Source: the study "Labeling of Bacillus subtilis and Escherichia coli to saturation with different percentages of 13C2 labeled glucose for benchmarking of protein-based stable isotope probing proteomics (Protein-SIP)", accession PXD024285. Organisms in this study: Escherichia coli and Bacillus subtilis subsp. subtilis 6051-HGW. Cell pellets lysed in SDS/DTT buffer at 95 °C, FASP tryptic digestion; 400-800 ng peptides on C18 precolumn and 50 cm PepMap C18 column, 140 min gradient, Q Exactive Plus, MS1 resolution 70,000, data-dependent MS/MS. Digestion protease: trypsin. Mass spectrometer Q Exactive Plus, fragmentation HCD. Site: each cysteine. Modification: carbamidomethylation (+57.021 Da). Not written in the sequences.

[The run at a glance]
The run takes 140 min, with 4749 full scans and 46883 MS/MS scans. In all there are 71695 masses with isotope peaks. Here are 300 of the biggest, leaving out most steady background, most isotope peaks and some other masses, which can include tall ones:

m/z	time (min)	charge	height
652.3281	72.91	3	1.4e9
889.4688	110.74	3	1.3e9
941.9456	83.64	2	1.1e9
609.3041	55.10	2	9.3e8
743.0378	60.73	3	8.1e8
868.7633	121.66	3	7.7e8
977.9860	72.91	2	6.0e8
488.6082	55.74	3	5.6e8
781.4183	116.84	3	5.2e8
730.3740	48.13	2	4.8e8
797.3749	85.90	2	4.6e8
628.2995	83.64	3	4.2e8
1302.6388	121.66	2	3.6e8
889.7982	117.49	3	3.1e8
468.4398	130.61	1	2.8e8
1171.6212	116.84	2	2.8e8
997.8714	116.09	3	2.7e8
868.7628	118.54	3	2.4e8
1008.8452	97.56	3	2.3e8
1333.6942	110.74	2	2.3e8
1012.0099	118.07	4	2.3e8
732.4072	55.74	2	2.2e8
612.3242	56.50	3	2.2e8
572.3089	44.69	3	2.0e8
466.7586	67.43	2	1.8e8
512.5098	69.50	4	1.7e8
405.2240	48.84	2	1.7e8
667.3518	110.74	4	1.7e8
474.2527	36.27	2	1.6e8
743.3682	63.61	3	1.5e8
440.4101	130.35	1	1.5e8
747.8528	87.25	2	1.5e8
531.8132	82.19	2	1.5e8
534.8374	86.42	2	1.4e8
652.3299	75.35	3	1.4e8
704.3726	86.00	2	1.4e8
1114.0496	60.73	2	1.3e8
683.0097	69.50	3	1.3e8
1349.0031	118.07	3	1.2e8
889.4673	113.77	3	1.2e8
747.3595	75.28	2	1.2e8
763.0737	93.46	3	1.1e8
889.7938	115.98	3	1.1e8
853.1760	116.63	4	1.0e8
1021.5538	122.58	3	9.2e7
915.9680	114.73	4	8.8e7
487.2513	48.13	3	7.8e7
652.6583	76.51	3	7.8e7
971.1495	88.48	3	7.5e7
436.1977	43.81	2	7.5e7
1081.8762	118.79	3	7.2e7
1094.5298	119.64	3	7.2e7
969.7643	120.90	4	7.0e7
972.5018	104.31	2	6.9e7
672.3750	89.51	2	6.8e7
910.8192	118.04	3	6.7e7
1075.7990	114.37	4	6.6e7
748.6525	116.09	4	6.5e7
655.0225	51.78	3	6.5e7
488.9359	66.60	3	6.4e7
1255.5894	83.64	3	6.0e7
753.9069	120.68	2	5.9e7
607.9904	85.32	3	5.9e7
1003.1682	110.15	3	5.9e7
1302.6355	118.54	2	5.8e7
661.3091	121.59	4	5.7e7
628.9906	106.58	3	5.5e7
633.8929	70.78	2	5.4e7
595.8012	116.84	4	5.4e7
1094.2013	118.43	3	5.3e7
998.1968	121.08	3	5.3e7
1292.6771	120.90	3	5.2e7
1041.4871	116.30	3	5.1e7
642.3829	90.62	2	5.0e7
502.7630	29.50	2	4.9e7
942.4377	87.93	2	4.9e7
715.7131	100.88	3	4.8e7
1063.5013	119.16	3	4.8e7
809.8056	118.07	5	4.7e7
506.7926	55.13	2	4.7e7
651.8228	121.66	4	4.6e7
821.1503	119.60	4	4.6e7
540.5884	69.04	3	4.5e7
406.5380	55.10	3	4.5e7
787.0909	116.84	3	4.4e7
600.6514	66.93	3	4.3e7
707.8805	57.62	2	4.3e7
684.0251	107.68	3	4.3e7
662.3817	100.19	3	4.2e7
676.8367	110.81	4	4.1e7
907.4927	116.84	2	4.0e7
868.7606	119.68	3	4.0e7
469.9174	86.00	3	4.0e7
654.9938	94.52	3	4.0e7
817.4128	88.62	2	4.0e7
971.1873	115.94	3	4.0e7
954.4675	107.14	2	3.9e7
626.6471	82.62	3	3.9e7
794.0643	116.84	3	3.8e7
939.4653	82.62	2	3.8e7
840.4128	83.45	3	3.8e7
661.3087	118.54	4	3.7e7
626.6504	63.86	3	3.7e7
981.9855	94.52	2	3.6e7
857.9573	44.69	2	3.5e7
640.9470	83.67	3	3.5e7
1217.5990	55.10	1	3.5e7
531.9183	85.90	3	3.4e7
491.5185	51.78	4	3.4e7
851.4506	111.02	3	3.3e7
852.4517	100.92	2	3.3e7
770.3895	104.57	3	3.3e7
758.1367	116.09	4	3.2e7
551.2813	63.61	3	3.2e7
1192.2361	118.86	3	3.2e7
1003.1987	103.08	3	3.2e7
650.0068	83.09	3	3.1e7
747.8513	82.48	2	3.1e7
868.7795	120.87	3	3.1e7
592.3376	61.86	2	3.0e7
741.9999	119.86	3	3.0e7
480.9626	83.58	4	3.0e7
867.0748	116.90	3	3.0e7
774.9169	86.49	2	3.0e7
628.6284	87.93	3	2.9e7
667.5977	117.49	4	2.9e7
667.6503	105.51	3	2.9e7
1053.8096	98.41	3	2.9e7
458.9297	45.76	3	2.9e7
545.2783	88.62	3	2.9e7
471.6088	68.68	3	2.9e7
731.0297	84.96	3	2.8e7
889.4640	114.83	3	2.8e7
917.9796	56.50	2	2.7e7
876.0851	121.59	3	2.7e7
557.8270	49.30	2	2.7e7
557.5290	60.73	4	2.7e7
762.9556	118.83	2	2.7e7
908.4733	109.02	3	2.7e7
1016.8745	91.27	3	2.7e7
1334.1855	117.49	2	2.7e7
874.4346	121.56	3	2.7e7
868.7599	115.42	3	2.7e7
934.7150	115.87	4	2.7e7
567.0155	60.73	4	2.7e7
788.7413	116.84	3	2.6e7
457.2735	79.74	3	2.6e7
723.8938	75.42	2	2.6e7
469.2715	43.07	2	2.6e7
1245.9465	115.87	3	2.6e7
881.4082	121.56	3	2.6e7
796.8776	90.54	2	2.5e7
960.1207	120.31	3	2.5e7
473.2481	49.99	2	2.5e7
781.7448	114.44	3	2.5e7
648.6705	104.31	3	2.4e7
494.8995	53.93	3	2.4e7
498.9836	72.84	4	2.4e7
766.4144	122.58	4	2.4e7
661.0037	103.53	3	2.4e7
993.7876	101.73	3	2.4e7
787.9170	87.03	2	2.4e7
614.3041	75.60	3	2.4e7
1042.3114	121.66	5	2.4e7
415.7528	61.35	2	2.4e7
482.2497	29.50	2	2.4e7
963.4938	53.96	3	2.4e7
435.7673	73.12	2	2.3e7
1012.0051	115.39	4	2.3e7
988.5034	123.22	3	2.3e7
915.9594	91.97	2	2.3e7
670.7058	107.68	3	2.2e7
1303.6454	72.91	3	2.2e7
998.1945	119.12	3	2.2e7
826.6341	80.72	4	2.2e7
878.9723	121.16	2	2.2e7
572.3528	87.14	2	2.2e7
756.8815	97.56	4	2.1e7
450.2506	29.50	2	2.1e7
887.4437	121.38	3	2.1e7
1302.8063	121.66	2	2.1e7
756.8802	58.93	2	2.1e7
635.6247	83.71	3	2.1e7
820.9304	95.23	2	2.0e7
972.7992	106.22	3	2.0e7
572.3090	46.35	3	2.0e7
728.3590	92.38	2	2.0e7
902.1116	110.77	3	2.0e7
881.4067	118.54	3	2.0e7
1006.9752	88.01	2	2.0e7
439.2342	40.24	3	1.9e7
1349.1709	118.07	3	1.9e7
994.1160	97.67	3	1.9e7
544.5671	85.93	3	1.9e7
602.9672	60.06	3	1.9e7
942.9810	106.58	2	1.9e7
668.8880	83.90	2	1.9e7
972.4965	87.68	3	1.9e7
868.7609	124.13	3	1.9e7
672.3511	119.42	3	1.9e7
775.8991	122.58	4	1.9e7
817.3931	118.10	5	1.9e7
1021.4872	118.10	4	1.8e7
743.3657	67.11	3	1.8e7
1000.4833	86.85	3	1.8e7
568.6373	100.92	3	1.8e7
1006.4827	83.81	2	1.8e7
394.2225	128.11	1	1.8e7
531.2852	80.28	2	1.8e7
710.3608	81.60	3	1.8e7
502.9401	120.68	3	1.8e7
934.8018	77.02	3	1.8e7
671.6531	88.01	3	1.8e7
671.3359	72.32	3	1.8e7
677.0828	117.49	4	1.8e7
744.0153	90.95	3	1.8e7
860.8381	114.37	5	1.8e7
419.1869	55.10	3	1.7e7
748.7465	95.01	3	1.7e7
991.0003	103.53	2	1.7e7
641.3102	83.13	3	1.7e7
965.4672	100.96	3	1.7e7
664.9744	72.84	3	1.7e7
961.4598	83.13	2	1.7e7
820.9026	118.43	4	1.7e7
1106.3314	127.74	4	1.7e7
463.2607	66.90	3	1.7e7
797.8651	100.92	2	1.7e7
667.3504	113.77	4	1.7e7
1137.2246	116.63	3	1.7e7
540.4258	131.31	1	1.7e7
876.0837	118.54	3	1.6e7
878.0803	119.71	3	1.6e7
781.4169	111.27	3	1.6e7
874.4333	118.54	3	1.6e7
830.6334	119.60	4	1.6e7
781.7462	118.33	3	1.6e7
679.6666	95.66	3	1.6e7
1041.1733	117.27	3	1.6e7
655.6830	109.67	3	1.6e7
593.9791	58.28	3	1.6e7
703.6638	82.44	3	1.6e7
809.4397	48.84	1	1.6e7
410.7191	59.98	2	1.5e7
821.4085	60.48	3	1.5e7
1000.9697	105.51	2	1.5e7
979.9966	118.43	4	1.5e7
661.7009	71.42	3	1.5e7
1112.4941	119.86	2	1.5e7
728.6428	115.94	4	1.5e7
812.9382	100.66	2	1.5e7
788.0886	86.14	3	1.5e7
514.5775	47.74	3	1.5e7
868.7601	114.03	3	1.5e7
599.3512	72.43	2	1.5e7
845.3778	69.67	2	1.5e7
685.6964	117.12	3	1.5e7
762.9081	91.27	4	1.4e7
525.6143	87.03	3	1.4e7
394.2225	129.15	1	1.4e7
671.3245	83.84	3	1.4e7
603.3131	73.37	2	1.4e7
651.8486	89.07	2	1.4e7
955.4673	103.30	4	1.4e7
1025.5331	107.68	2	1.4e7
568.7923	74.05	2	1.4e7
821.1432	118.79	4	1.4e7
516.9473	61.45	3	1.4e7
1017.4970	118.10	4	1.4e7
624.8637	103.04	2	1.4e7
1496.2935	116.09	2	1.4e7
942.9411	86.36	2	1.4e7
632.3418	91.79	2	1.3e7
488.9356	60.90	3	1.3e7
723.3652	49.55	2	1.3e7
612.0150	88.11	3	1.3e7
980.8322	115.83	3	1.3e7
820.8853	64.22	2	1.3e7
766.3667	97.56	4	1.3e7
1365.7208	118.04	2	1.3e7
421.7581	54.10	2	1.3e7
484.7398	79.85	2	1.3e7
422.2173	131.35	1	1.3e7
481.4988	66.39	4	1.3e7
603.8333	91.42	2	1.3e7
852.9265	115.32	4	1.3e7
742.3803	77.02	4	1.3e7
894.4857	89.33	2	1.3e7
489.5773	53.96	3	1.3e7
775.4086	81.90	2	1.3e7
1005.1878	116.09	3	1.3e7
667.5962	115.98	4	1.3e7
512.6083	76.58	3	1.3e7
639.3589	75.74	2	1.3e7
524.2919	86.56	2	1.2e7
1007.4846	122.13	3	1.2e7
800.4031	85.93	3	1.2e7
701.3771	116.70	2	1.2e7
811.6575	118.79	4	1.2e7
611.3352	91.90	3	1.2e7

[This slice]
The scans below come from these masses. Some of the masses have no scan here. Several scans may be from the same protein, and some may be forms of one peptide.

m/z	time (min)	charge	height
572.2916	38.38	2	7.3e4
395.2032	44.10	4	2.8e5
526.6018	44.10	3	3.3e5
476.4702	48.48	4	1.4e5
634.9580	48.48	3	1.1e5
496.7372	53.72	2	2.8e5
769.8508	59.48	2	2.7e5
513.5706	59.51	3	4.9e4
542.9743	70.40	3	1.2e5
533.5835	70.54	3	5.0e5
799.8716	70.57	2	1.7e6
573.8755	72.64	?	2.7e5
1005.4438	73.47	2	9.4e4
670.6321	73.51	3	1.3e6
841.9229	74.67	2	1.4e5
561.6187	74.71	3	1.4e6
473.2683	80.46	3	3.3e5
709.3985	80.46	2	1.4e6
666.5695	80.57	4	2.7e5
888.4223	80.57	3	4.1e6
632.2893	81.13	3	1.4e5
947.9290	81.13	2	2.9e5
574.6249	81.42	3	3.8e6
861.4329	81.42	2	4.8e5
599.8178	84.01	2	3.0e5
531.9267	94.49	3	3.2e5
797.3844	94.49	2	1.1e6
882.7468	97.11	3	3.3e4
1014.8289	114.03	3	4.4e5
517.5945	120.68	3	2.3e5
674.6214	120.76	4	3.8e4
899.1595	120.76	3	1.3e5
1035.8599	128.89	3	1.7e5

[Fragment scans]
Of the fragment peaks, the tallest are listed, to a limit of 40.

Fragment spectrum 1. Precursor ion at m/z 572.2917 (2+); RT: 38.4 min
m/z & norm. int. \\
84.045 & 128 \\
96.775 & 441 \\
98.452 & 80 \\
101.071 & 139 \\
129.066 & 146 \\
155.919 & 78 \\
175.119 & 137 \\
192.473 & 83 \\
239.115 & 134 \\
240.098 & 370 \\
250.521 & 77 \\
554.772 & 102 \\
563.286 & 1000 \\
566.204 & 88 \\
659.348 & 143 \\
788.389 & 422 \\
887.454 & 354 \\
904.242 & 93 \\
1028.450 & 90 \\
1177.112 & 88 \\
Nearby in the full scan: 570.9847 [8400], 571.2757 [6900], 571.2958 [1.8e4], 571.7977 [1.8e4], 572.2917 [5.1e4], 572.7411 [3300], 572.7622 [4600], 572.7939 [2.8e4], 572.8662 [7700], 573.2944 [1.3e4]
Candidates:
1) QQVEEQINR - 99%
From: Aminopyrimidine aminohydrolase (tenA, P25052)
Fragment assignments: imm(E-H2O) (84.045), a1 (101.071), y1 (175.119), b2-H2O (239.115), b2-NH3 (240.098), prec-H2O²⁺ (563.286), y5 (659.348), y6 (788.389), y7 (887.454)

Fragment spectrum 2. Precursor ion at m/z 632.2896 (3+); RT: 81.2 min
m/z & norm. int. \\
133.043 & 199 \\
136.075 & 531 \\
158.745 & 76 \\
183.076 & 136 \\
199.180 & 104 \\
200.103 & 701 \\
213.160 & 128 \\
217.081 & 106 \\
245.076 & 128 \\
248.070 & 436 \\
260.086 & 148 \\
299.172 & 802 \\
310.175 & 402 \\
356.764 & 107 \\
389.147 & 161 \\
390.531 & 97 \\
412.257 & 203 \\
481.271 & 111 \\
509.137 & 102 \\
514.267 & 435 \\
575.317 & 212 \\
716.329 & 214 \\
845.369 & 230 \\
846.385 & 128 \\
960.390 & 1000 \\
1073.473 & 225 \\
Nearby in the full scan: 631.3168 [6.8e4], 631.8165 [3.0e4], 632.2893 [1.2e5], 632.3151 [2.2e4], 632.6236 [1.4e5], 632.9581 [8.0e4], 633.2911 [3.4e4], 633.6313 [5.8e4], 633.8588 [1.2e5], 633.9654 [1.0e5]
Candidates:
1) AQVLYSCIDESN[Deamidated]GFYK - 98%
From: Phosphoserine aminotransferase (serC, P80862)
Fragment assignments: imm(C(cam)) (133.043), imm(Y) (136.075), b2-NH3 (183.076), b2 (200.103), internal VL (213.160), internal ES (217.081), internal DE (245.076), internal SC (248.070), internal SN[Deamidated]G (260.086), b3 (299.172), y2 (310.175), internal CID (389.147), b4 (412.257), y4 (514.267), b5 (575.317), y6 (716.329), y7 (845.369), y8 (960.390), y9 (1073.473)

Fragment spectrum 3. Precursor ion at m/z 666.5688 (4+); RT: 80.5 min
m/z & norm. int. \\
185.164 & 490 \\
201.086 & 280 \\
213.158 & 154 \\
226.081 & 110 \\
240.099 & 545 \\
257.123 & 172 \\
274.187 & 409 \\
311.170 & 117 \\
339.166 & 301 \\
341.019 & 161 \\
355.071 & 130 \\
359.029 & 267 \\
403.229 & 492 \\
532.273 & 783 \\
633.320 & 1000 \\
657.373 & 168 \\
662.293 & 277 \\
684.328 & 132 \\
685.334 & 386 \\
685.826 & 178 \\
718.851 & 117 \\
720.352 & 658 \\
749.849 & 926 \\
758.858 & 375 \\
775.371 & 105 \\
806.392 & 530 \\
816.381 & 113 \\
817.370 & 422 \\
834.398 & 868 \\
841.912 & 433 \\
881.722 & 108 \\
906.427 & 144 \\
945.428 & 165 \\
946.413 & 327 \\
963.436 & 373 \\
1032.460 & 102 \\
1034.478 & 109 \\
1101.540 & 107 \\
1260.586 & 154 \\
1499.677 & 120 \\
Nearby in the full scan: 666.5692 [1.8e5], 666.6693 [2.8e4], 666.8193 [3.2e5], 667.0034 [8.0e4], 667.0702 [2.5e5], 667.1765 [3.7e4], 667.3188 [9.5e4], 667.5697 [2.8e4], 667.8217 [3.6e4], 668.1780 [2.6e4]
Candidates:
1) QQVEEQINRFDELAENSTEEVR - 90%
From: Aminopyrimidine aminohydrolase (tenA, P25052)
Fragment assignments: internal AE (201.086), b2-NH3 (240.099), b2 (257.123), y2 (274.187), b3-NH3 (339.166), y3 (403.229), y4 (532.273), y5 (633.320), b11-H2O²⁺ (685.334), b11-NH3²⁺ (685.826), y6 (720.352), b12-H2O²⁺ (749.849), b12²⁺ (758.858), b13-H2O²⁺ (806.392), y7-H2O (816.381), y7-NH3 (817.370), y7 (834.398), b14-H2O²⁺ (841.912), b15-H2O²⁺ (906.427), y8-H2O (945.428), y8-NH3 (946.413), y8 (963.436), y9 (1034.478), b12-NH3 (1499.677)

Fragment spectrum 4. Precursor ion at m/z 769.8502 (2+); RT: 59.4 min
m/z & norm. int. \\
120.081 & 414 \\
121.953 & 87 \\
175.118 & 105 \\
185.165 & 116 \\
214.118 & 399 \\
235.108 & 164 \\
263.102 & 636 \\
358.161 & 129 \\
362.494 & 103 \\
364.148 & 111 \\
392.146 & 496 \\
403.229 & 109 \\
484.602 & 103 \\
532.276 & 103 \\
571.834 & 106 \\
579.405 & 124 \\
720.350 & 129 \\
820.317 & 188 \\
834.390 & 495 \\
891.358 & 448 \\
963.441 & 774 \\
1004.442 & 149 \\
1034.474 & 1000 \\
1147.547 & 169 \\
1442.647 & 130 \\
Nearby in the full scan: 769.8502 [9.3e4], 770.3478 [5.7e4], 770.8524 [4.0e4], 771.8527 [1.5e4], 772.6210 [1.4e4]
Against scan 3, the neutral mass is about 1124.56 Da lighter. Recurring here: scan 3's y3, y4, y6, y7, y8 and y9.
Candidates:
1) FDELAENSTEEVR - 99%
From: Aminopyrimidine aminohydrolase (tenA, P25052)
Fragment assignments: imm(F) (120.081), y1 (175.118), a2 (235.108), b2 (263.102), internal DEL (358.161), a3 (364.148), b3 (392.146), y3 (403.229), y4 (532.276), y6 (720.350), y7 (834.390), y8 (963.441), y9 (1034.474), y10 (1147.547)

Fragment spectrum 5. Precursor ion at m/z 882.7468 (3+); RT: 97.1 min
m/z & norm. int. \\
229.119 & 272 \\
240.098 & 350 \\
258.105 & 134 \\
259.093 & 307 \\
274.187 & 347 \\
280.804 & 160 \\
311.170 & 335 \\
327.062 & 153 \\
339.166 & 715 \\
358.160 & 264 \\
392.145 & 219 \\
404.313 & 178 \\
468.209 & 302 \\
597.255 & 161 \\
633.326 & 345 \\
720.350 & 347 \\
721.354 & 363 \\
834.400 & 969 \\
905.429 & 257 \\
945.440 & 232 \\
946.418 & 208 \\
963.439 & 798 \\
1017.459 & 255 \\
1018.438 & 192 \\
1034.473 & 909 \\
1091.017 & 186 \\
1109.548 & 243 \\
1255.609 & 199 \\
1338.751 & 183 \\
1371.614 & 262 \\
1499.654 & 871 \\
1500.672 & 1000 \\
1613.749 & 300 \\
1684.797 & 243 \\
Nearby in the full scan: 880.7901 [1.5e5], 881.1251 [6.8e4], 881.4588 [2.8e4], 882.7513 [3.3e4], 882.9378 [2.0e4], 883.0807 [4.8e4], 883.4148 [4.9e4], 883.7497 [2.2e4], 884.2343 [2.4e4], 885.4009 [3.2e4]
Relative to scan 3, this peptide measures about 17.03 Da lighter. Shared peaks include scan 3's y2, y5, y6, y7, y8 and y9. Moved by the same mass: scan 3's b2 to 240.098.
Candidates:
1) [Gln->pyro-Glu]-QQVEEQINRFDELAENSTEEVR - 99%
From: Aminopyrimidine aminohydrolase (tenA, P25052)
Fragment assignments: internal VE (229.119), b2 (240.098), internal EE (259.093), y2 (274.187), a3 (311.170), b3 (339.166), internal VEE (358.160), internal FDE (392.145), b4 (468.209), b5 (597.255), y5 (633.326), y6 (720.350), y7 (834.400), y8-H2O (945.440), y8-NH3 (946.418), y8 (963.439), y9-NH3 (1017.459), y9 (1034.473), b10 (1255.609)

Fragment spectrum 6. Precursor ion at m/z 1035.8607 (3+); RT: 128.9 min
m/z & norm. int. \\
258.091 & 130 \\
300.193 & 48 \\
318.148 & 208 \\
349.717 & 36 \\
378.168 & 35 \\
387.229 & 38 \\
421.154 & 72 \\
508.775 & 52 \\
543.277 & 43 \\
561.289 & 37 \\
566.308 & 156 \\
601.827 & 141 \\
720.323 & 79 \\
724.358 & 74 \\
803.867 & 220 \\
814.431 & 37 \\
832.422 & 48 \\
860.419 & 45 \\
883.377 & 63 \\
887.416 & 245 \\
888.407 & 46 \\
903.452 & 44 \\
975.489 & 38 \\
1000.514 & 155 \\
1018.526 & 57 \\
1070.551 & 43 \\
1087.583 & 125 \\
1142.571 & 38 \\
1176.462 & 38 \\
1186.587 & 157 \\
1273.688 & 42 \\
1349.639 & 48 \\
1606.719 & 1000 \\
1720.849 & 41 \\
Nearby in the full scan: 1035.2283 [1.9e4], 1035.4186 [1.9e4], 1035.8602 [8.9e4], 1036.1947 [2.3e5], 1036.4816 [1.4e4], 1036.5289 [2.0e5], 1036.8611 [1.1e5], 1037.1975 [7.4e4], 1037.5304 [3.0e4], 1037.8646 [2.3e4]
Candidates:
1) SVLSGNFAEILAALLPCYWLYYEVGEK - 90%
From: Aminopyrimidine aminohydrolase (tenA, P25052)
Fragment assignments: internal PC (258.091), b3 (300.193), b4 (387.229), internal PCY (421.154), y5-H2O (543.277), y5 (561.289), internal PCYWL (720.323), y6 (724.358), y12²⁺ (803.867), y13²⁺ (860.419), y7 (887.416), b9-NH3 (888.407), y8 (1000.514), b10 (1018.526), y9 (1186.587), b13 (1273.688), y10 (1349.639), y12 (1606.719)

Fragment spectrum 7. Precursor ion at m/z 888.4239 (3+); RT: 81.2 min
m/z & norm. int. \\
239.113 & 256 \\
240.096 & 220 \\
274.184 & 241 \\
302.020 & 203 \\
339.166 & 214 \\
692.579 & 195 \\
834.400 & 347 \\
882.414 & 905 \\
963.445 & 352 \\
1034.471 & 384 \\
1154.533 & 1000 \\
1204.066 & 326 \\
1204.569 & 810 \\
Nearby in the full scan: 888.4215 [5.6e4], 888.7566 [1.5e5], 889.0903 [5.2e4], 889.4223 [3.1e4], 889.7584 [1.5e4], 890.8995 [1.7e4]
The same neutral mass as scan 3, in a different charge state. Recurring here: that scan's y2, y7, y8 and y9.
Candidates:
1) QQVEEQINRFDELAENSTEEVR - 90%
From: Aminopyrimidine aminohydrolase (tenA, P25052)
Fragment assignments: b2-H2O (239.113), b2-NH3 (240.096), y2 (274.184), b3-NH3 (339.166), y7 (834.400), prec-H2O³⁺ (882.414), y8 (963.445), y9 (1034.471), y19²⁺ (1154.533), y20²⁺ (1204.066), y20²⁺ M+1 (1204.569)

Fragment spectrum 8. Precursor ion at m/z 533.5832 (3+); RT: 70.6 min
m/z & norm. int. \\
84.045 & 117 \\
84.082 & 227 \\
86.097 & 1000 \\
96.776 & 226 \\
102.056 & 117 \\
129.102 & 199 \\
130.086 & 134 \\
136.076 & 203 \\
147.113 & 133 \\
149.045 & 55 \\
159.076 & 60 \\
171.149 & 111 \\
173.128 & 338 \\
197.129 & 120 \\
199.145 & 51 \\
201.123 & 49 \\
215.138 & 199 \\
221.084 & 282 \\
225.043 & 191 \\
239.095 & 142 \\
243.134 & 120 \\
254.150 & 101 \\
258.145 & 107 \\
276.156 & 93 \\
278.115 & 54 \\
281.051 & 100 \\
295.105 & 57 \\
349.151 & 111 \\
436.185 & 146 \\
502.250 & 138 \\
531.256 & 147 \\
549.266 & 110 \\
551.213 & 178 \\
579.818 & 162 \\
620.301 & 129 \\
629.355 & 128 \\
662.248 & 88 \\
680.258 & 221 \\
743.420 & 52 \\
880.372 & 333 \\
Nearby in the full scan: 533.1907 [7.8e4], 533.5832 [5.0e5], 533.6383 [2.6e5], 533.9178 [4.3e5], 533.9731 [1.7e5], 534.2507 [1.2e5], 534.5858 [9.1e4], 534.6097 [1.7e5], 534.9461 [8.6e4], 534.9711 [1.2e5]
Candidates:
1) ASIYNAVSLEDCEK - 99%
From: Phosphoserine aminotransferase (serC, P80862)
Fragment assignments: imm(E-H2O) (84.045), imm(K-NH3) (84.082), imm(L/I) (86.097), imm(E) (102.056), y1-H2O (129.102), y1-NH3 (130.086), imm(Y) (136.076), y1 (147.113), b2 (159.076), internal SI-CO (173.128), internal SI (201.123), internal LE-CO (215.138), internal LE (243.134), b3-H2O (254.150), y2-H2O (258.145), y2 (276.156), internal YN (278.115), internal YNA (349.151), y3 (436.185), b5-H2O (531.256), b5 (549.266), y4 (551.213), b6 (620.301), y5-H2O (662.248), y5 (680.258), y7 (880.372)

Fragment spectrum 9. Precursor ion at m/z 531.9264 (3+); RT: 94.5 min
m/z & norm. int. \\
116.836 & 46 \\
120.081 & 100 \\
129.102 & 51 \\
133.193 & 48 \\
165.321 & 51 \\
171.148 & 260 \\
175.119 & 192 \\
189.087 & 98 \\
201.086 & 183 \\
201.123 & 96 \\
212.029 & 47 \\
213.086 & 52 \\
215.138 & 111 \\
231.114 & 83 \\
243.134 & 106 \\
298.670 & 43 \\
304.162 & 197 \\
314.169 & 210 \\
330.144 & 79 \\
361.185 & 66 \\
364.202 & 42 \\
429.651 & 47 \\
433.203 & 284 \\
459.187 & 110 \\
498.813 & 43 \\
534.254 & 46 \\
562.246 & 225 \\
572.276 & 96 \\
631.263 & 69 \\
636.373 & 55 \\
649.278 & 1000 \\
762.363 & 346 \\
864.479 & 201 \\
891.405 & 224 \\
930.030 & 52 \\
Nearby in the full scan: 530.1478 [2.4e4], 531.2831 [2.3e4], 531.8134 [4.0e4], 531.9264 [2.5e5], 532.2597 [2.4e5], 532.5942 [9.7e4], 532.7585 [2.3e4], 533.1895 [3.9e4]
Candidates:
1) EFAELLEISEEER - 99%
From: Aminopyrimidine aminohydrolase (tenA, P25052)
Fragment assignments: imm(F) (120.081), y1 (175.119), internal AE (201.086), internal IS (201.123), internal EL-CO (215.138), internal EL (243.134), y2 (304.162), internal AEL (314.169), b3-H2O (330.144), y3 (433.203), b4-H2O (459.187), y4 (562.246), b5-H2O (572.276), y5-H2O (631.263), y5 (649.278), y6 (762.363), y7 (891.405)

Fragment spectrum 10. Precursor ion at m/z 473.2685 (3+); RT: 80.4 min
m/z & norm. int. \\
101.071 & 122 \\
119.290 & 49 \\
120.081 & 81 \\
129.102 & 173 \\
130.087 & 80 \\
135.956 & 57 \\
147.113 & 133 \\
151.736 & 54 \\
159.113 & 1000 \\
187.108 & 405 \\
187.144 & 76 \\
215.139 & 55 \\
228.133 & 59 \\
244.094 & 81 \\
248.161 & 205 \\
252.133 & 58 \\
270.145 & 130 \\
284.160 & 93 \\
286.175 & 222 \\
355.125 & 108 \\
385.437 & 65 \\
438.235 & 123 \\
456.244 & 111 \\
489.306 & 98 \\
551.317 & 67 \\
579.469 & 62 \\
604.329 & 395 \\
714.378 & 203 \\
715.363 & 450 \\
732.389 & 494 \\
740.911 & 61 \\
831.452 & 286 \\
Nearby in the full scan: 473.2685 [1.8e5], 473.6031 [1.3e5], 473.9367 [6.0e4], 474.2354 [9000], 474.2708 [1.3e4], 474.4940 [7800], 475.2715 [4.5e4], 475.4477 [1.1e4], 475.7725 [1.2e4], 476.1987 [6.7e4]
Candidates:
1) SVVSTLVQDQLTK - 99%
From: Uncharacterized protein YvfG (yvfG, P71066)
Fragment assignments: imm(Q) (101.071), y1-H2O (129.102), y1-NH3 (130.087), y1 (147.113), a2 (159.113), b2 (187.108), internal TL-CO (187.144), internal TL (215.139), internal VQ (228.133), internal QD (244.094), y2 (248.161), b3 (286.175), b5-H2O (456.244), y4 (489.306), y5 (604.329), y6-H2O (714.378), y6-NH3 (715.363), y6 (732.389), y7 (831.452)

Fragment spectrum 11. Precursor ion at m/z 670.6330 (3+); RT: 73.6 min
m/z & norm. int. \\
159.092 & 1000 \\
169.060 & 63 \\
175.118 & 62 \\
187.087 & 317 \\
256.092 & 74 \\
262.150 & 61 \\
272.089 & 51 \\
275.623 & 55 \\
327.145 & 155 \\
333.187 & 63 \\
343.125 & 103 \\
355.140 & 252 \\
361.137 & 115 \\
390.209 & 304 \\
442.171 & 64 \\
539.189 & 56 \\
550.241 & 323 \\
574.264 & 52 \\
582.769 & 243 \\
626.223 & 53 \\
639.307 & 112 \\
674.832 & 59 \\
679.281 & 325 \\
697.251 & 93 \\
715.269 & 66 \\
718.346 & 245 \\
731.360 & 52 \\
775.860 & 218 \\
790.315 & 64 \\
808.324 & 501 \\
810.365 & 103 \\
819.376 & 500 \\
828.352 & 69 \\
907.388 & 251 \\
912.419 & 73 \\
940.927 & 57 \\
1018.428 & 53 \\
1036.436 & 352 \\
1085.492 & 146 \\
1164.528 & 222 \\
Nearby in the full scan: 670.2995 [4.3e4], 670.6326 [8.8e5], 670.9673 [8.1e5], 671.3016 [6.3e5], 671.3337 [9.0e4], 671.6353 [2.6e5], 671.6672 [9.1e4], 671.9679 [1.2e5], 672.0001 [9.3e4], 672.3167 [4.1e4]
Candidates:
1) EGWSDSAIKEVEECGASR - 99%
From: Aminopyrimidine aminohydrolase (tenA, P25052)
Fragment assignments: imm(W) (159.092), b2-H2O (169.060), y1 (175.118), y2 (262.150), y5²⁺ (275.623), y3 (333.187), b3-H2O (355.140), internal SDSA (361.137), y4 (390.209), b4-H2O (442.171), y5 (550.241), y10-NH3²⁺ (574.264), y10²⁺ (582.769), y11²⁺ (639.307), y12²⁺ (674.832), y6 (679.281), b7-H2O (715.269), y13²⁺ (718.346), y14²⁺ (775.860), y7-H2O (790.315), y7 (808.324), y15-H2O²⁺ (810.365), y15²⁺ (819.376), b8-H2O (828.352), y8 (907.388), y16²⁺ (912.419), y17²⁺ (940.927), y9-H2O (1018.428), y9 (1036.436), b10-H2O (1085.492), y10 (1164.528)

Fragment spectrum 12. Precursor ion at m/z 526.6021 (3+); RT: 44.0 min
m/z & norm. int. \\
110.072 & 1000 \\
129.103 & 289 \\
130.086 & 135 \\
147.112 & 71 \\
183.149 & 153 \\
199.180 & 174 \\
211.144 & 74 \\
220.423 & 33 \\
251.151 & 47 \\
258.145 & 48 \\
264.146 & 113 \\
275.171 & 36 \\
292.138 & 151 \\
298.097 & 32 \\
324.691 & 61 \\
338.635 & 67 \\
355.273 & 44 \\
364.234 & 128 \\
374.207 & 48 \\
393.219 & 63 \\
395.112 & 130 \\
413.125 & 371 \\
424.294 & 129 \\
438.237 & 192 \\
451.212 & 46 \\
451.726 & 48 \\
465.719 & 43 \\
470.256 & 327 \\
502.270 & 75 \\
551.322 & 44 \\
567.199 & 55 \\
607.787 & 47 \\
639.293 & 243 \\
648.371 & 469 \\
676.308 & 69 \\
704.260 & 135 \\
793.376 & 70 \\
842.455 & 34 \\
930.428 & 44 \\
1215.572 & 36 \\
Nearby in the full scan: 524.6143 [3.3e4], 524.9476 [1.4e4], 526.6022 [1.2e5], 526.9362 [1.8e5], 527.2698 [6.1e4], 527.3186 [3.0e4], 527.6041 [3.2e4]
Candidates:
1) LLHCDPGHPIYQK - 99%
From: Aminopyrimidine aminohydrolase (tenA, P25052)
Fragment assignments: imm(H) (110.072), y1-H2O (129.103), y1-NH3 (130.086), y1 (147.112), internal PI-CO (183.149), a2 (199.180), internal PI (211.144), internal LH (251.151), y2-NH3 (258.145), y2 (275.171), internal HC (298.097), y5²⁺ (324.691), b3 (364.234), internal PIY (374.207), y6²⁺ (393.219), internal HCD (413.125), y3 (438.237), y11³⁺ (451.212), b8²⁺ (465.719), y8²⁺ (470.256), internal PIYQ (502.270), y4 (551.322), y10²⁺ (607.787), b5 (639.293), y5 (648.371), y11²⁺ (676.308), b7 (793.376), y7 (842.455), b8 (930.428)

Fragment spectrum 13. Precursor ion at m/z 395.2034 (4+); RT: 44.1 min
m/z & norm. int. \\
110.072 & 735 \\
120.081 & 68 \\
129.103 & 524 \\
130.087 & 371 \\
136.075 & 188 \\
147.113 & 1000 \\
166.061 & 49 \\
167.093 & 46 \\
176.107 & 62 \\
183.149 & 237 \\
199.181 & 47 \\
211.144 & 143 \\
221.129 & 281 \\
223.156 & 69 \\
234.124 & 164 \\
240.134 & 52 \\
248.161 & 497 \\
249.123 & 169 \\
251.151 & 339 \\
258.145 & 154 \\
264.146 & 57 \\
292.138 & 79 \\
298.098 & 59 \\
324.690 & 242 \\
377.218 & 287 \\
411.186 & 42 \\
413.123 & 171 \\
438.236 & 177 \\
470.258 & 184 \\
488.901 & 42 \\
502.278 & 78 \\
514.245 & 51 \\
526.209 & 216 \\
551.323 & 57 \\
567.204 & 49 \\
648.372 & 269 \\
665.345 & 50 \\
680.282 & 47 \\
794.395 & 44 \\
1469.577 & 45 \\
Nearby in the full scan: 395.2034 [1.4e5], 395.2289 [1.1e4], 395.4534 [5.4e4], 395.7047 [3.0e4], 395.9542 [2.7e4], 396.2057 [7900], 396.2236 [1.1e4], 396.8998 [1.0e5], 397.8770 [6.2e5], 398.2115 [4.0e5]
Same neutral mass as scan 12, at another charge and at about the same time. Shared peaks include scan 12's y1, y3, y4, y5, y5²⁺ and y8²⁺.
Candidates:
1) LLHCDPGHPIYQK - 95%
From: Aminopyrimidine aminohydrolase (tenA, P25052)
Fragment assignments: imm(H) (110.072), y1-H2O (129.103), y1-NH3 (130.087), imm(Y) (136.075), y1 (147.113), internal PI-CO (183.149), a2 (199.181), internal PI (211.144), internal LH-CO (223.156), internal LH (251.151), y2-NH3 (258.145), internal PGH (292.138), internal HC (298.098), y5²⁺ (324.690), internal HCD (413.123), y3 (438.236), y8²⁺ (470.258), y12³⁺ (488.901), internal PGHPI (502.278), b9²⁺ (514.245), internal LHCD (526.209), y4 (551.323), y5 (648.372), internal PGHPIY (665.345)

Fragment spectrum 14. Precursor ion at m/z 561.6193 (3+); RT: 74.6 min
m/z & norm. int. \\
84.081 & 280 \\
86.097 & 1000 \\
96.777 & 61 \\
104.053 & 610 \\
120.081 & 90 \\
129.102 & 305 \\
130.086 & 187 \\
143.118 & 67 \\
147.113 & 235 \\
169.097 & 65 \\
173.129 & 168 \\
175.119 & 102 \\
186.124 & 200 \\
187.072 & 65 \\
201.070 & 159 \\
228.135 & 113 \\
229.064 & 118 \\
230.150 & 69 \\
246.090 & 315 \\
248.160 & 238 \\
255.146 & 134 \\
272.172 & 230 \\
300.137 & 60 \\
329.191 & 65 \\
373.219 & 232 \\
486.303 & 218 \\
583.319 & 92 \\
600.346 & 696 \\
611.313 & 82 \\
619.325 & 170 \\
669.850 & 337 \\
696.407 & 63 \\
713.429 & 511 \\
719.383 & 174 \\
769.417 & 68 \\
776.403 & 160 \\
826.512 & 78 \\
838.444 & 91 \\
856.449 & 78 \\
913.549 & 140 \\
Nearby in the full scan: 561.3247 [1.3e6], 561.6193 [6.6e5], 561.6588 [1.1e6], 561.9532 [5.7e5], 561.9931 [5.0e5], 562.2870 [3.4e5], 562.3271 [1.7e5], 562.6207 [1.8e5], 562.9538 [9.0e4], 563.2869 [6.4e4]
Candidates:
1) MNVTFTLRDDELTK - 90%
From: Phosphoserine aminotransferase (serC, P80862)
Fragment assignments: imm(K-NH3) (84.081), imm(L/I) (86.097), imm(M) (104.053), imm(F) (120.081), y1-H2O (129.102), y1-NH3 (130.086), y1 (147.113), b2-NH3 (229.064), y2-H2O (230.150), b2 (246.090), y2 (248.160), y10²⁺ (619.325), y11²⁺ (669.850), y12²⁺ (719.383), y13²⁺ (776.403)
Further peaks fit a co-eluting peptide: GKQVGEAVSILNLTPR, charge 3, m/z 561.33; its peaks: y1 (175.119), b2 (186.124), y2 (272.172), y3 (373.219), y4 (486.303), y5 (600.346), y6 (713.429), b8 (769.417), y7 (826.512), b9 (856.449), y8 (913.549)

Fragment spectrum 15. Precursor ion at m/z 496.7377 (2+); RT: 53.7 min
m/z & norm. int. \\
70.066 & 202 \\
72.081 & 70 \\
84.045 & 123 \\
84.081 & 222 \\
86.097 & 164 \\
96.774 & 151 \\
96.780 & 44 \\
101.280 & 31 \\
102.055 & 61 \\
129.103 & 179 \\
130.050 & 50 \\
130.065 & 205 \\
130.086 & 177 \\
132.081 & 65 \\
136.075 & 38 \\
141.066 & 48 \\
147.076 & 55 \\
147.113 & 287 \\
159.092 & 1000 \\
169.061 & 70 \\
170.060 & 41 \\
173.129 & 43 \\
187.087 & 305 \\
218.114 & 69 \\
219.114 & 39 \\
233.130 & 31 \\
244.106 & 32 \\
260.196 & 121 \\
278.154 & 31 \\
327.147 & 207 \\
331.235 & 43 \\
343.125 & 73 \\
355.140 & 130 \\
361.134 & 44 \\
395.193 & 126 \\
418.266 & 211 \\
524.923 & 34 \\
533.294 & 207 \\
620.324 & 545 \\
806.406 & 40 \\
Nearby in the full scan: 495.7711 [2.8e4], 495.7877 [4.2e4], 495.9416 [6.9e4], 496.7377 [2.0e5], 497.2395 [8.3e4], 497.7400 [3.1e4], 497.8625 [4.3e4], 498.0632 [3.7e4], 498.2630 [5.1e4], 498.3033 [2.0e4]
Candidates:
1) EGWSDSAIK - 99%
From: Aminopyrimidine aminohydrolase (tenA, P25052)
Fragment assignments: imm(E-H2O) (84.045), imm(K-NH3) (84.081), imm(L/I) (86.097), a1 (102.055), y1-H2O (129.103), y1-NH3 (130.086), y1 (147.113), imm(W) (159.092), b2-H2O (169.061), internal GW (244.106), y2 (260.196), y3 (331.235), b3-H2O (355.140), internal SDSA (361.134), y7-NH3²⁺ (395.193), y4 (418.266), y5 (533.294), y6 (620.324), y7 (806.406)

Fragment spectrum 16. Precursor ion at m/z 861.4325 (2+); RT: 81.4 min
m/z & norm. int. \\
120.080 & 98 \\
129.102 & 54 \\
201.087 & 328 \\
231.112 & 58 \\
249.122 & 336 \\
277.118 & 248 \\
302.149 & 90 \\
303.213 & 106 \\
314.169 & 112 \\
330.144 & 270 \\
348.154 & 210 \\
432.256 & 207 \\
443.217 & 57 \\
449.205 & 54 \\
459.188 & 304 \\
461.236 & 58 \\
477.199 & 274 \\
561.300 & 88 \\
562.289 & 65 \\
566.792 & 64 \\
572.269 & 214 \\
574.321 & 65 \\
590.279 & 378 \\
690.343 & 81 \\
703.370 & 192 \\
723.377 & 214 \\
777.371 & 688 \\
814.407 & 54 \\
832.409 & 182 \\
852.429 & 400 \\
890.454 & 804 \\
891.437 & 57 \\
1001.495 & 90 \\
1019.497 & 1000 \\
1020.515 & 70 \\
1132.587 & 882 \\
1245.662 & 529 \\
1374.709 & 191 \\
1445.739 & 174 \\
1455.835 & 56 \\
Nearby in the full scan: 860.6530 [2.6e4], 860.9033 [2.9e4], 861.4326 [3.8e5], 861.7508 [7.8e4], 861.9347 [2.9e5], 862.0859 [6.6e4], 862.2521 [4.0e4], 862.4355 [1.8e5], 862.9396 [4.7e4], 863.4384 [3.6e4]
Relative to scan 9, the neutral mass is about 128.09 Da heavier. Moved by the same mass: that scan's y1 to 303.213 (y2 here), y2 to 432.256 (y3 here), y3 to 561.300 (y4 here), y4 to 690.343 (y5 here), y5 to 777.371 (y6 here).
Candidates:
1) EFAELLEISEEERK - 99%
From: Aminopyrimidine aminohydrolase (tenA, P25052)
Fragment assignments: imm(F) (120.080), y1-H2O (129.102), internal AE (201.087), a2 (249.122), b2 (277.118), y2 (303.213), internal AEL (314.169), b3-H2O (330.144), b3 (348.154), y3 (432.256), a4 (449.205), b4-H2O (459.188), internal FAEL (461.236), b4 (477.199), y4 (561.300), a5 (562.289), y9²⁺ (566.792), b5-H2O (572.269), b5 (590.279), y5 (690.343), b6 (703.370), y12²⁺ (723.377), y6 (777.371), b7-H2O (814.407), b7 (832.409), prec-H2O²⁺ (852.429), y7 (890.454), y8-H2O (1001.495), y8 (1019.497), y9 (1132.587), y10 (1245.662), y11 (1374.709), y12 (1445.739)

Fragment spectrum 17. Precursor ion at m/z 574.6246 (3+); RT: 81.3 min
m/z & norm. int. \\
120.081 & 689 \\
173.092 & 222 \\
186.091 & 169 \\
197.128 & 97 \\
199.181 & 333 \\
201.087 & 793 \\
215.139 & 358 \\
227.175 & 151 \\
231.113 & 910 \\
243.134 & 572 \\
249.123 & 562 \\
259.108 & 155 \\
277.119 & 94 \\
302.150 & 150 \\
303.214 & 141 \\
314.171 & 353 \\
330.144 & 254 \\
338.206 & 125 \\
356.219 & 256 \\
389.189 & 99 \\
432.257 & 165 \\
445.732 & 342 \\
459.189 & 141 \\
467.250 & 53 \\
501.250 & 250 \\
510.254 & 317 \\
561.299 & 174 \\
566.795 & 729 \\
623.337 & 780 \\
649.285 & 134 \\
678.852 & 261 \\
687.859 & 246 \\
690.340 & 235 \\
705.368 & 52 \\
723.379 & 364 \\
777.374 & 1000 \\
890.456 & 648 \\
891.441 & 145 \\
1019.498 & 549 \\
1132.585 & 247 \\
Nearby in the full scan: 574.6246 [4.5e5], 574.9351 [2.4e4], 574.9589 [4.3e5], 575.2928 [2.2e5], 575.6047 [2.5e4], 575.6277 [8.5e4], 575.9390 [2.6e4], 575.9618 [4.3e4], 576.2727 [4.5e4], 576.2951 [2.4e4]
Same neutral mass as scan 16, at another charge and at about the same time. Recurring here: scan 16's y4, y5, y6, y7, y8, y9, y9²⁺ and y12²⁺.
Candidates:
1) EFAELLEISEEERK - 99%
From: Aminopyrimidine aminohydrolase (tenA, P25052)
Fragment assignments: imm(F) (120.081), internal AE-CO (173.092), internal LL-CO (199.181), internal AE (201.087), internal EL-CO (215.139), internal LL (227.175), internal EL (243.134), a2 (249.123), b2-H2O (259.108), b2 (277.119), y2 (303.214), internal AEL (314.171), b3-H2O (330.144), internal ELL-H2O (338.206), internal ELL (356.219), y6²⁺ (389.189), y3 (432.257), y7²⁺ (445.732), b4-H2O (459.189), y8-H2O²⁺ (501.250), y8²⁺ (510.254), y4 (561.299), y9²⁺ (566.795), y10²⁺ (623.337), y11-H2O²⁺ (678.852), y11²⁺ (687.859), y5 (690.340), y12²⁺ (723.379), y6 (777.374), y7 (890.456), y8 (1019.498), y9 (1132.585)

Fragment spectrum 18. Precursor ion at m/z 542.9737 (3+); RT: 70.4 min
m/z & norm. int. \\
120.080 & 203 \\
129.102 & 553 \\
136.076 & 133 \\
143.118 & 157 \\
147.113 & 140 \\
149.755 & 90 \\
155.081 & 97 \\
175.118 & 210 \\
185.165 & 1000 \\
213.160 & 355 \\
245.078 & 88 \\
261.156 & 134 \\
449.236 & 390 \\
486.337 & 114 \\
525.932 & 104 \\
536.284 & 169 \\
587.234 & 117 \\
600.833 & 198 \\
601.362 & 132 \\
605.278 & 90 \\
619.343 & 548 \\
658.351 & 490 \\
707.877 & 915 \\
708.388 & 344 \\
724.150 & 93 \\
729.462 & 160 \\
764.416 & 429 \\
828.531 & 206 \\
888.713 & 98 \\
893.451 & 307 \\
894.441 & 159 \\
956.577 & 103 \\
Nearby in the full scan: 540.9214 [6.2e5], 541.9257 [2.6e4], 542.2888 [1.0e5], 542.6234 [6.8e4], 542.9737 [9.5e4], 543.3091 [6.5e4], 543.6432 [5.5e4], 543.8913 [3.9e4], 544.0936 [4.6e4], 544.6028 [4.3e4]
Candidates:
1) VLVDDEGAVKDVVIR - 99%
From: Ribonuclease R (rnr, O32231)
Fragment assignments: y1 (175.118), a2 (185.165), b2 (213.160), internal DE (245.078), y4 (486.337), y11²⁺ (600.833), y5 (601.362), y12²⁺ (658.351), y13²⁺ (707.877), y6 (729.462), y14²⁺ (764.416), y7 (828.531), y9 (956.577)

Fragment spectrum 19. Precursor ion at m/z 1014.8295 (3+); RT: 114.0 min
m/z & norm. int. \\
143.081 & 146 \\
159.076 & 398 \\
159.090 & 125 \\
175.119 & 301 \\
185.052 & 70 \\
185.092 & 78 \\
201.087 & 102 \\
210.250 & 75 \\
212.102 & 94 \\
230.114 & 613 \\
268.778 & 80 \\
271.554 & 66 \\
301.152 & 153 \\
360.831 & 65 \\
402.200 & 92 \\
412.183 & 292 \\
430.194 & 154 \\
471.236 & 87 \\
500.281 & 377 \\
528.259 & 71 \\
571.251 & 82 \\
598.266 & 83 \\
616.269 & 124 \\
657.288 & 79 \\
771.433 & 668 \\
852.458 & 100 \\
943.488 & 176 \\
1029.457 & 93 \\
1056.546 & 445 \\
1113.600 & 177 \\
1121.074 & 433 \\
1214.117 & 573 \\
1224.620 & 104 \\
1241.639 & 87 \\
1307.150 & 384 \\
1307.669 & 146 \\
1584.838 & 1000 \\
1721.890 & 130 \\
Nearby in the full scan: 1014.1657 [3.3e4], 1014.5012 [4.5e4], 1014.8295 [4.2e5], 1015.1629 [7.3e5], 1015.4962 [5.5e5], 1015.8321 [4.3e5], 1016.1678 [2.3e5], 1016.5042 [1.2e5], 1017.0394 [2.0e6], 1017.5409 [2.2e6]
Candidates:
1) SAAAEWWEGSFVHPFVQGIGDGTLPIDR - 99%
From: Aminopyrimidine aminohydrolase (tenA, P25052)
Fragment assignments: internal AA (143.081), b2 (159.076), imm(W) (159.090), y1 (175.119), internal AE (201.087), b3-H2O (212.102), b3 (230.114), b4 (301.152), a5 (402.200), b5-H2O (412.183), b5 (430.194), internal SFVH (471.236), y4 (500.281), b6-H2O (598.266), b6 (616.269), y7 (771.433), y16-H2O²⁺ (852.458), y9 (943.488), y20²⁺ (1056.546), y11 (1113.600), y21²⁺ (1121.074), y22²⁺ (1214.117), y12-NH3 (1224.620), y12 (1241.639), y23²⁺ (1307.150), y15 (1584.838), y16 (1721.890)

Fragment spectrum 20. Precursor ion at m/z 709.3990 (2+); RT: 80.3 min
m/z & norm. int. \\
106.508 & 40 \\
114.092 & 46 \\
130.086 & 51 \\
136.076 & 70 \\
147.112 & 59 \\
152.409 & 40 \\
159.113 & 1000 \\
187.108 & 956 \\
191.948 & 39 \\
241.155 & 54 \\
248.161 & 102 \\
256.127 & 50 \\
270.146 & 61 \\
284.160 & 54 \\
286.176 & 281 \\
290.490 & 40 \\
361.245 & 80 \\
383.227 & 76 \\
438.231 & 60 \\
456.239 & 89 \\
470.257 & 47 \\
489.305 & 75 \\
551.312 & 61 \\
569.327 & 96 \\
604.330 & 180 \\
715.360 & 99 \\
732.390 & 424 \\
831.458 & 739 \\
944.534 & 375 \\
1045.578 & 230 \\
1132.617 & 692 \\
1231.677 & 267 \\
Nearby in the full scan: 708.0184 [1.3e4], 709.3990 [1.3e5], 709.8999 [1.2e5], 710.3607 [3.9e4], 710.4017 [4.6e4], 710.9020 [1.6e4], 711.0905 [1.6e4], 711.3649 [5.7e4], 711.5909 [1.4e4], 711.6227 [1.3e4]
The same neutral mass as scan 10, in a different charge state and at about the same time. Shared peaks include that scan's b2, b3, y1, y2, y4, y5, y6 and y7.
Candidates:
1) SVVSTLVQDQLTK - 99%
From: Uncharacterized protein YvfG (yvfG, P71066)
Fragment assignments: y1-NH3 (130.086), y1 (147.112), a2 (159.113), b2 (187.108), y2 (248.161), b3 (286.176), y3 (361.245), y4 (489.305), b6-H2O (569.327), y5 (604.330), y6-NH3 (715.360), y6 (732.390), y7 (831.458), y8 (944.534), y9 (1045.578), y10 (1132.617), y11 (1231.677)

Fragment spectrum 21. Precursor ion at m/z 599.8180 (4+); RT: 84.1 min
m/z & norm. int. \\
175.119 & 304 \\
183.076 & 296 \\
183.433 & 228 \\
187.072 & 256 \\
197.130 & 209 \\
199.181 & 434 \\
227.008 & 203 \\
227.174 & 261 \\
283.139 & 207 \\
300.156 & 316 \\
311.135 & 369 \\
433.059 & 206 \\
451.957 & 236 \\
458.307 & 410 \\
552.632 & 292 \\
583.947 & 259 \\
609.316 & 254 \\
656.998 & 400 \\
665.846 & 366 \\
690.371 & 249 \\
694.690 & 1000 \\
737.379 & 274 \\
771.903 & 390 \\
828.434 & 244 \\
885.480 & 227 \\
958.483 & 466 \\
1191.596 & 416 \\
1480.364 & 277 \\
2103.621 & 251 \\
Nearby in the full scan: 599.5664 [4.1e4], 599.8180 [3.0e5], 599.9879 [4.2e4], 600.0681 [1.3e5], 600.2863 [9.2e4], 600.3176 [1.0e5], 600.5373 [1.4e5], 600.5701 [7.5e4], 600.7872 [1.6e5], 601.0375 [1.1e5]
Candidates: unidentified

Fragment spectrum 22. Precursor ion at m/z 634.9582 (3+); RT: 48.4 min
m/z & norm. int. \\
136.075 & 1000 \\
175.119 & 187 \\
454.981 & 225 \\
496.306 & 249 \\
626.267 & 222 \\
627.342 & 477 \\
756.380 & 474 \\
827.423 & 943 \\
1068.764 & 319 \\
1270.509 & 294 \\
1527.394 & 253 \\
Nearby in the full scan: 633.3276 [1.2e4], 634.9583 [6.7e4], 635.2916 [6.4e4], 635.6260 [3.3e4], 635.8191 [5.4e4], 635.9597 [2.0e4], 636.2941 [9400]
Candidates:
1) MASHAQGTYEAEMALHR - 90%
From: Aminopyrimidine aminohydrolase (tenA, P25052)
Fragment assignments: imm(Y) (136.075), y1 (175.119), y4 (496.306), b6 (626.267), y5 (627.342), y6 (756.380), y7 (827.423)

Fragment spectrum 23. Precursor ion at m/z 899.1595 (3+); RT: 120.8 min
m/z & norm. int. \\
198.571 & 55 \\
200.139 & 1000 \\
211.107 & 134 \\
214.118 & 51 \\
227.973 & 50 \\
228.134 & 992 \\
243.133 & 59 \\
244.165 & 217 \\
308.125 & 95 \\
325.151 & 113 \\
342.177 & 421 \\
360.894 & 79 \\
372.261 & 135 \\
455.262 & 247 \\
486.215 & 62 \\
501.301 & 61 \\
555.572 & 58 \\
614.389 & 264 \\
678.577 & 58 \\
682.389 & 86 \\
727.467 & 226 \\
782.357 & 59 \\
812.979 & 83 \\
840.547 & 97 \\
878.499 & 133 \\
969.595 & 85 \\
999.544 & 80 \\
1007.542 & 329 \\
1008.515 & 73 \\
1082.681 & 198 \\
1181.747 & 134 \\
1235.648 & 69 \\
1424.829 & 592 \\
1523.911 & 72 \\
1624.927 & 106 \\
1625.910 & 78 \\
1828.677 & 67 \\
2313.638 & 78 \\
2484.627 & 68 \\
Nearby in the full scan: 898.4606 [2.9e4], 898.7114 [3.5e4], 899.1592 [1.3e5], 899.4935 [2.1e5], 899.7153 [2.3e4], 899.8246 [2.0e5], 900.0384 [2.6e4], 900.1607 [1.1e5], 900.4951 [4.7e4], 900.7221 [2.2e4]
Candidates:
1) NLNLNIEEMTVNEVLELLIEKPK - 99%
From: Regulatory protein MgsR (mgsR, P54503)
Fragment assignments: a2 (200.139), b2-NH3 (211.107), internal VN (214.118), b2 (228.134), internal IE (243.133), y2 (244.165), b3-NH3 (325.151), b3 (342.177), y3 (372.261), b4 (455.262), y4 (501.301), y5 (614.389), b6 (682.389), y6 (727.467), y14²⁺ (812.979), y7 (840.547), y15²⁺ (878.499), y8 (969.595), y17²⁺ (1007.542), y9 (1082.681), y10 (1181.747), y12 (1424.829), y13 (1523.911)

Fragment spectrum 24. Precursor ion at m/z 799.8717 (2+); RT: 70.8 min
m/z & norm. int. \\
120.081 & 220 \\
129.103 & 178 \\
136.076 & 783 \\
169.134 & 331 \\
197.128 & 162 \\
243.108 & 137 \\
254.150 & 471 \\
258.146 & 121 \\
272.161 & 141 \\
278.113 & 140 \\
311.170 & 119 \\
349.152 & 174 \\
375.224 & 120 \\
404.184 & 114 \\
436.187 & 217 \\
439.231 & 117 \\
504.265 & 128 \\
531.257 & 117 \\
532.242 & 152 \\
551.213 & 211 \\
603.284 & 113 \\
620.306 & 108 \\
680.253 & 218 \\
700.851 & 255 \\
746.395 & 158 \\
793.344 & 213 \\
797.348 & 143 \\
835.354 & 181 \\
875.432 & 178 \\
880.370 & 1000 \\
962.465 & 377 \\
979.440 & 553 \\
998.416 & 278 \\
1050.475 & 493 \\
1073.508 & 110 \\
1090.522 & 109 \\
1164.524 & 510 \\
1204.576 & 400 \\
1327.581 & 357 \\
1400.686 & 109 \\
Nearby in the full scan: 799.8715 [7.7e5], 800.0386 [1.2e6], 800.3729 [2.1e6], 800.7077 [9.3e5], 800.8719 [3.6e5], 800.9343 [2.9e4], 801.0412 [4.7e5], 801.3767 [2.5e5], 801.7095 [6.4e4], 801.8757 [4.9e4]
Same neutral mass as scan 8, in a different charge state and at about the same time. Shared peaks include scan 8's b6, y3, y4, y5 and y7.
Candidates:
1) ASIYNAVSLEDCEK - 99%
From: Phosphoserine aminotransferase (serC, P80862)
Fragment assignments: y1-H2O (129.103), imm(Y) (136.076), b3-H2O (254.150), y2-H2O (258.146), b3 (272.161), internal YN (278.113), internal YNA (349.152), y3 (436.187), b5-H2O (531.257), b5-NH3 (532.242), y4 (551.213), b6-NH3 (603.284), b6 (620.306), y5 (680.253), y6 (793.344), y7 (880.370), y8 (979.440), y9 (1050.475), y10 (1164.524), y11 (1327.581)
Further peaks fit a co-eluting peptide: SNKENDFYPVNQSEIEEVEK, charge 3, m/z 800.04; its peaks: y3 (375.224), y4 (504.265), y6 (746.395), b7 (835.354), y7 (875.432), y8 (962.465), b8 (998.416), y9 (1090.522), y10 (1204.576), y12 (1400.686)

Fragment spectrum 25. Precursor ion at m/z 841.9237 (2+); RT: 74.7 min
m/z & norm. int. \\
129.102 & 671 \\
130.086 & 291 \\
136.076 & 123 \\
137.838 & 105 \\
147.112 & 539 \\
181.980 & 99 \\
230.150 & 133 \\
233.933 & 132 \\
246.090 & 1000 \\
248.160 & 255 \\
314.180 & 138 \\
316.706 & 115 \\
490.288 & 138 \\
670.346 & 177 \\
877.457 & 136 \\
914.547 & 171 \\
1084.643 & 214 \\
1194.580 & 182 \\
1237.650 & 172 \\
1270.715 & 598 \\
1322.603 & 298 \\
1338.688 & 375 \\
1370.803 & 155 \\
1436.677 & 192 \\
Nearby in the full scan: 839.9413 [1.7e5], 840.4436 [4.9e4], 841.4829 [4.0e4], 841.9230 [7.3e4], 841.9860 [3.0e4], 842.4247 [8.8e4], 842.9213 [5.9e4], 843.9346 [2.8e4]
Same neutral mass as scan 14, in a different charge state and at about the same time. Recurring here: that scan's b2, y1 and y2.
Candidates:
1) MNVTFTLRDDELTK - 99%
From: Phosphoserine aminotransferase (serC, P80862)
Fragment assignments: y1-H2O (129.102), y1-NH3 (130.086), y1 (147.112), y2-H2O (230.150), b2 (246.090), y2 (248.160), y4 (490.288), y10 (1237.650), b11 (1322.603), y11 (1338.688)

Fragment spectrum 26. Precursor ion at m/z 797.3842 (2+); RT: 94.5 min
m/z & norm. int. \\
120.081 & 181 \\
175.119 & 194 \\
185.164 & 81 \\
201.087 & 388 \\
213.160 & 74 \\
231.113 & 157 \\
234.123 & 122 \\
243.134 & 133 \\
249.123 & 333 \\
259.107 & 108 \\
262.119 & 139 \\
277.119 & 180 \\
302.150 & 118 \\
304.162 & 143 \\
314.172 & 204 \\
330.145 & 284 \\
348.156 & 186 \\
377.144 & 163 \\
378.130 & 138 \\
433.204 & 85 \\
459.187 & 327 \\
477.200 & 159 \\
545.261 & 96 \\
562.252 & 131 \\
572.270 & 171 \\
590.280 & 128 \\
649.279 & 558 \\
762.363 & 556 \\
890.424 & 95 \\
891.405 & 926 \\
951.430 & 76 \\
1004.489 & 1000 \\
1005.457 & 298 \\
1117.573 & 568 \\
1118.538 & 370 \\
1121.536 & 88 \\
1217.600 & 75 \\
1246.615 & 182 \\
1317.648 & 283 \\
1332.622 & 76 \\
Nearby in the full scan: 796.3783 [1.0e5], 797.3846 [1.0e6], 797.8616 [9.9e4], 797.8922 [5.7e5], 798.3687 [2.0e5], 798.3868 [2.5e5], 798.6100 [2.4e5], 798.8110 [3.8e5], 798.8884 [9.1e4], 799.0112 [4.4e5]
The same neutral mass as scan 9, at another charge and at about the same time. Recurring here: that scan's y1, y2, y3, y4, y5, y6 and y7.
Candidates:
1) EFAELLEISEEER - 99%
From: Aminopyrimidine aminohydrolase (tenA, P25052)
Fragment assignments: imm(F) (120.081), y1 (175.119), internal AE (201.087), internal EL (243.134), a2 (249.123), b2-H2O (259.107), b2 (277.119), y2 (304.162), internal AEL (314.172), b3-H2O (330.145), b3 (348.156), y3 (433.204), b4-H2O (459.187), b4 (477.200), y4 (562.252), b5-H2O (572.270), b5 (590.280), y5 (649.279), y6 (762.363), y7 (891.405), y8 (1004.489), y9 (1117.573), y10 (1246.615), y11 (1317.648)
Further peaks fit a co-eluting peptide: NFDVLDEETGLADR, charge 2, m/z 797.37; its peaks: b2 (262.119), b3 (377.144), y8 (890.424), y10 (1118.538), y11 (1217.600), y12 (1332.622)

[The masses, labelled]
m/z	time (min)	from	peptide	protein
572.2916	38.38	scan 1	QQVEEQINR	tenA
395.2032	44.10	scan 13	LLHCDPGHPIYQK	tenA
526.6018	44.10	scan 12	LLHCDPGHPIYQK	tenA
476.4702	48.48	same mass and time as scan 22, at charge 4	MASHAQGTYEAEMALHR	tenA
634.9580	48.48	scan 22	MASHAQGTYEAEMALHR	tenA
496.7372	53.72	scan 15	EGWSDSAIK	tenA
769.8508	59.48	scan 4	FDELAENSTEEVR	tenA
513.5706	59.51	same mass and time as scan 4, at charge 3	FDELAENSTEEVR	tenA
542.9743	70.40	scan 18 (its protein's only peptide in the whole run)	VLVDDEGAVKDVVIR	rnr (rests on one peptide)
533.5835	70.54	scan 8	ASIYNAVSLEDCEK	serC
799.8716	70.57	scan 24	ASIYNAVSLEDCEK	serC
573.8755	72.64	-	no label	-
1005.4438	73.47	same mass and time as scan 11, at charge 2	EGWSDSAIKEVEECGASR	tenA
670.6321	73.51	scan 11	EGWSDSAIKEVEECGASR	tenA
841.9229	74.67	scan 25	MNVTFTLRDDELTK	serC
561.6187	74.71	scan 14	MNVTFTLRDDELTK	serC
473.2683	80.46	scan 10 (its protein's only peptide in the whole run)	SVVSTLVQDQLTK	yvfG (rests on one peptide)
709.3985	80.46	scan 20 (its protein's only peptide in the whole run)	SVVSTLVQDQLTK	yvfG (rests on one peptide)
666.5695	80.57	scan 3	QQVEEQINRFDELAENSTEEVR	tenA
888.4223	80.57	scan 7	QQVEEQINRFDELAENSTEEVR	tenA
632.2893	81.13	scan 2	AQVLYSCIDESN[Deamidated]GFYK	serC
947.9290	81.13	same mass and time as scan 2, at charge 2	AQVLYSCIDESN[Deamidated]GFYK	serC
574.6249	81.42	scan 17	EFAELLEISEEERK	tenA
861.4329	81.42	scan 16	EFAELLEISEEERK	tenA
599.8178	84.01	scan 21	no label	-
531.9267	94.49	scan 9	EFAELLEISEEER	tenA
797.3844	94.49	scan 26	EFAELLEISEEER	tenA
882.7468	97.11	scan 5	[Gln->pyro-Glu]-QQVEEQINRFDELAENSTEEVR	tenA
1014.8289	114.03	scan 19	SAAAEWWEGSFVHPFVQGIGDGTLPIDR	tenA
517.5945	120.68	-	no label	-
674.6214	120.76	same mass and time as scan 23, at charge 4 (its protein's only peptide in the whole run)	NLNLNIEEMTVNEVLELLIEKPK	mgsR (rests on one peptide)
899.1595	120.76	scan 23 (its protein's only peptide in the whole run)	NLNLNIEEMTVNEVLELLIEKPK	mgsR (rests on one peptide)
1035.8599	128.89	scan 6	SVLSGNFAEILAALLPCYWLYYEVGEK	tenA

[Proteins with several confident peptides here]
- Scans 1, 3, 4, 5, 6, 7, 9, 11, 12, 13, 15, 16, 17, 19, 22 and 26: 11 peptides of Aminopyrimidine aminohydrolase (tenA, P25052). These scans cover residues 9-36, 71-101, 119-158, 170-191 and 216-233 of its 236 residues.
- Scans 2, 8, 14, 24 and 25: 3 peptides of Phosphoserine aminotransferase (serC, P80862). These scans cover residues 269-284, 295-308 and 333-346 of its 359 residues.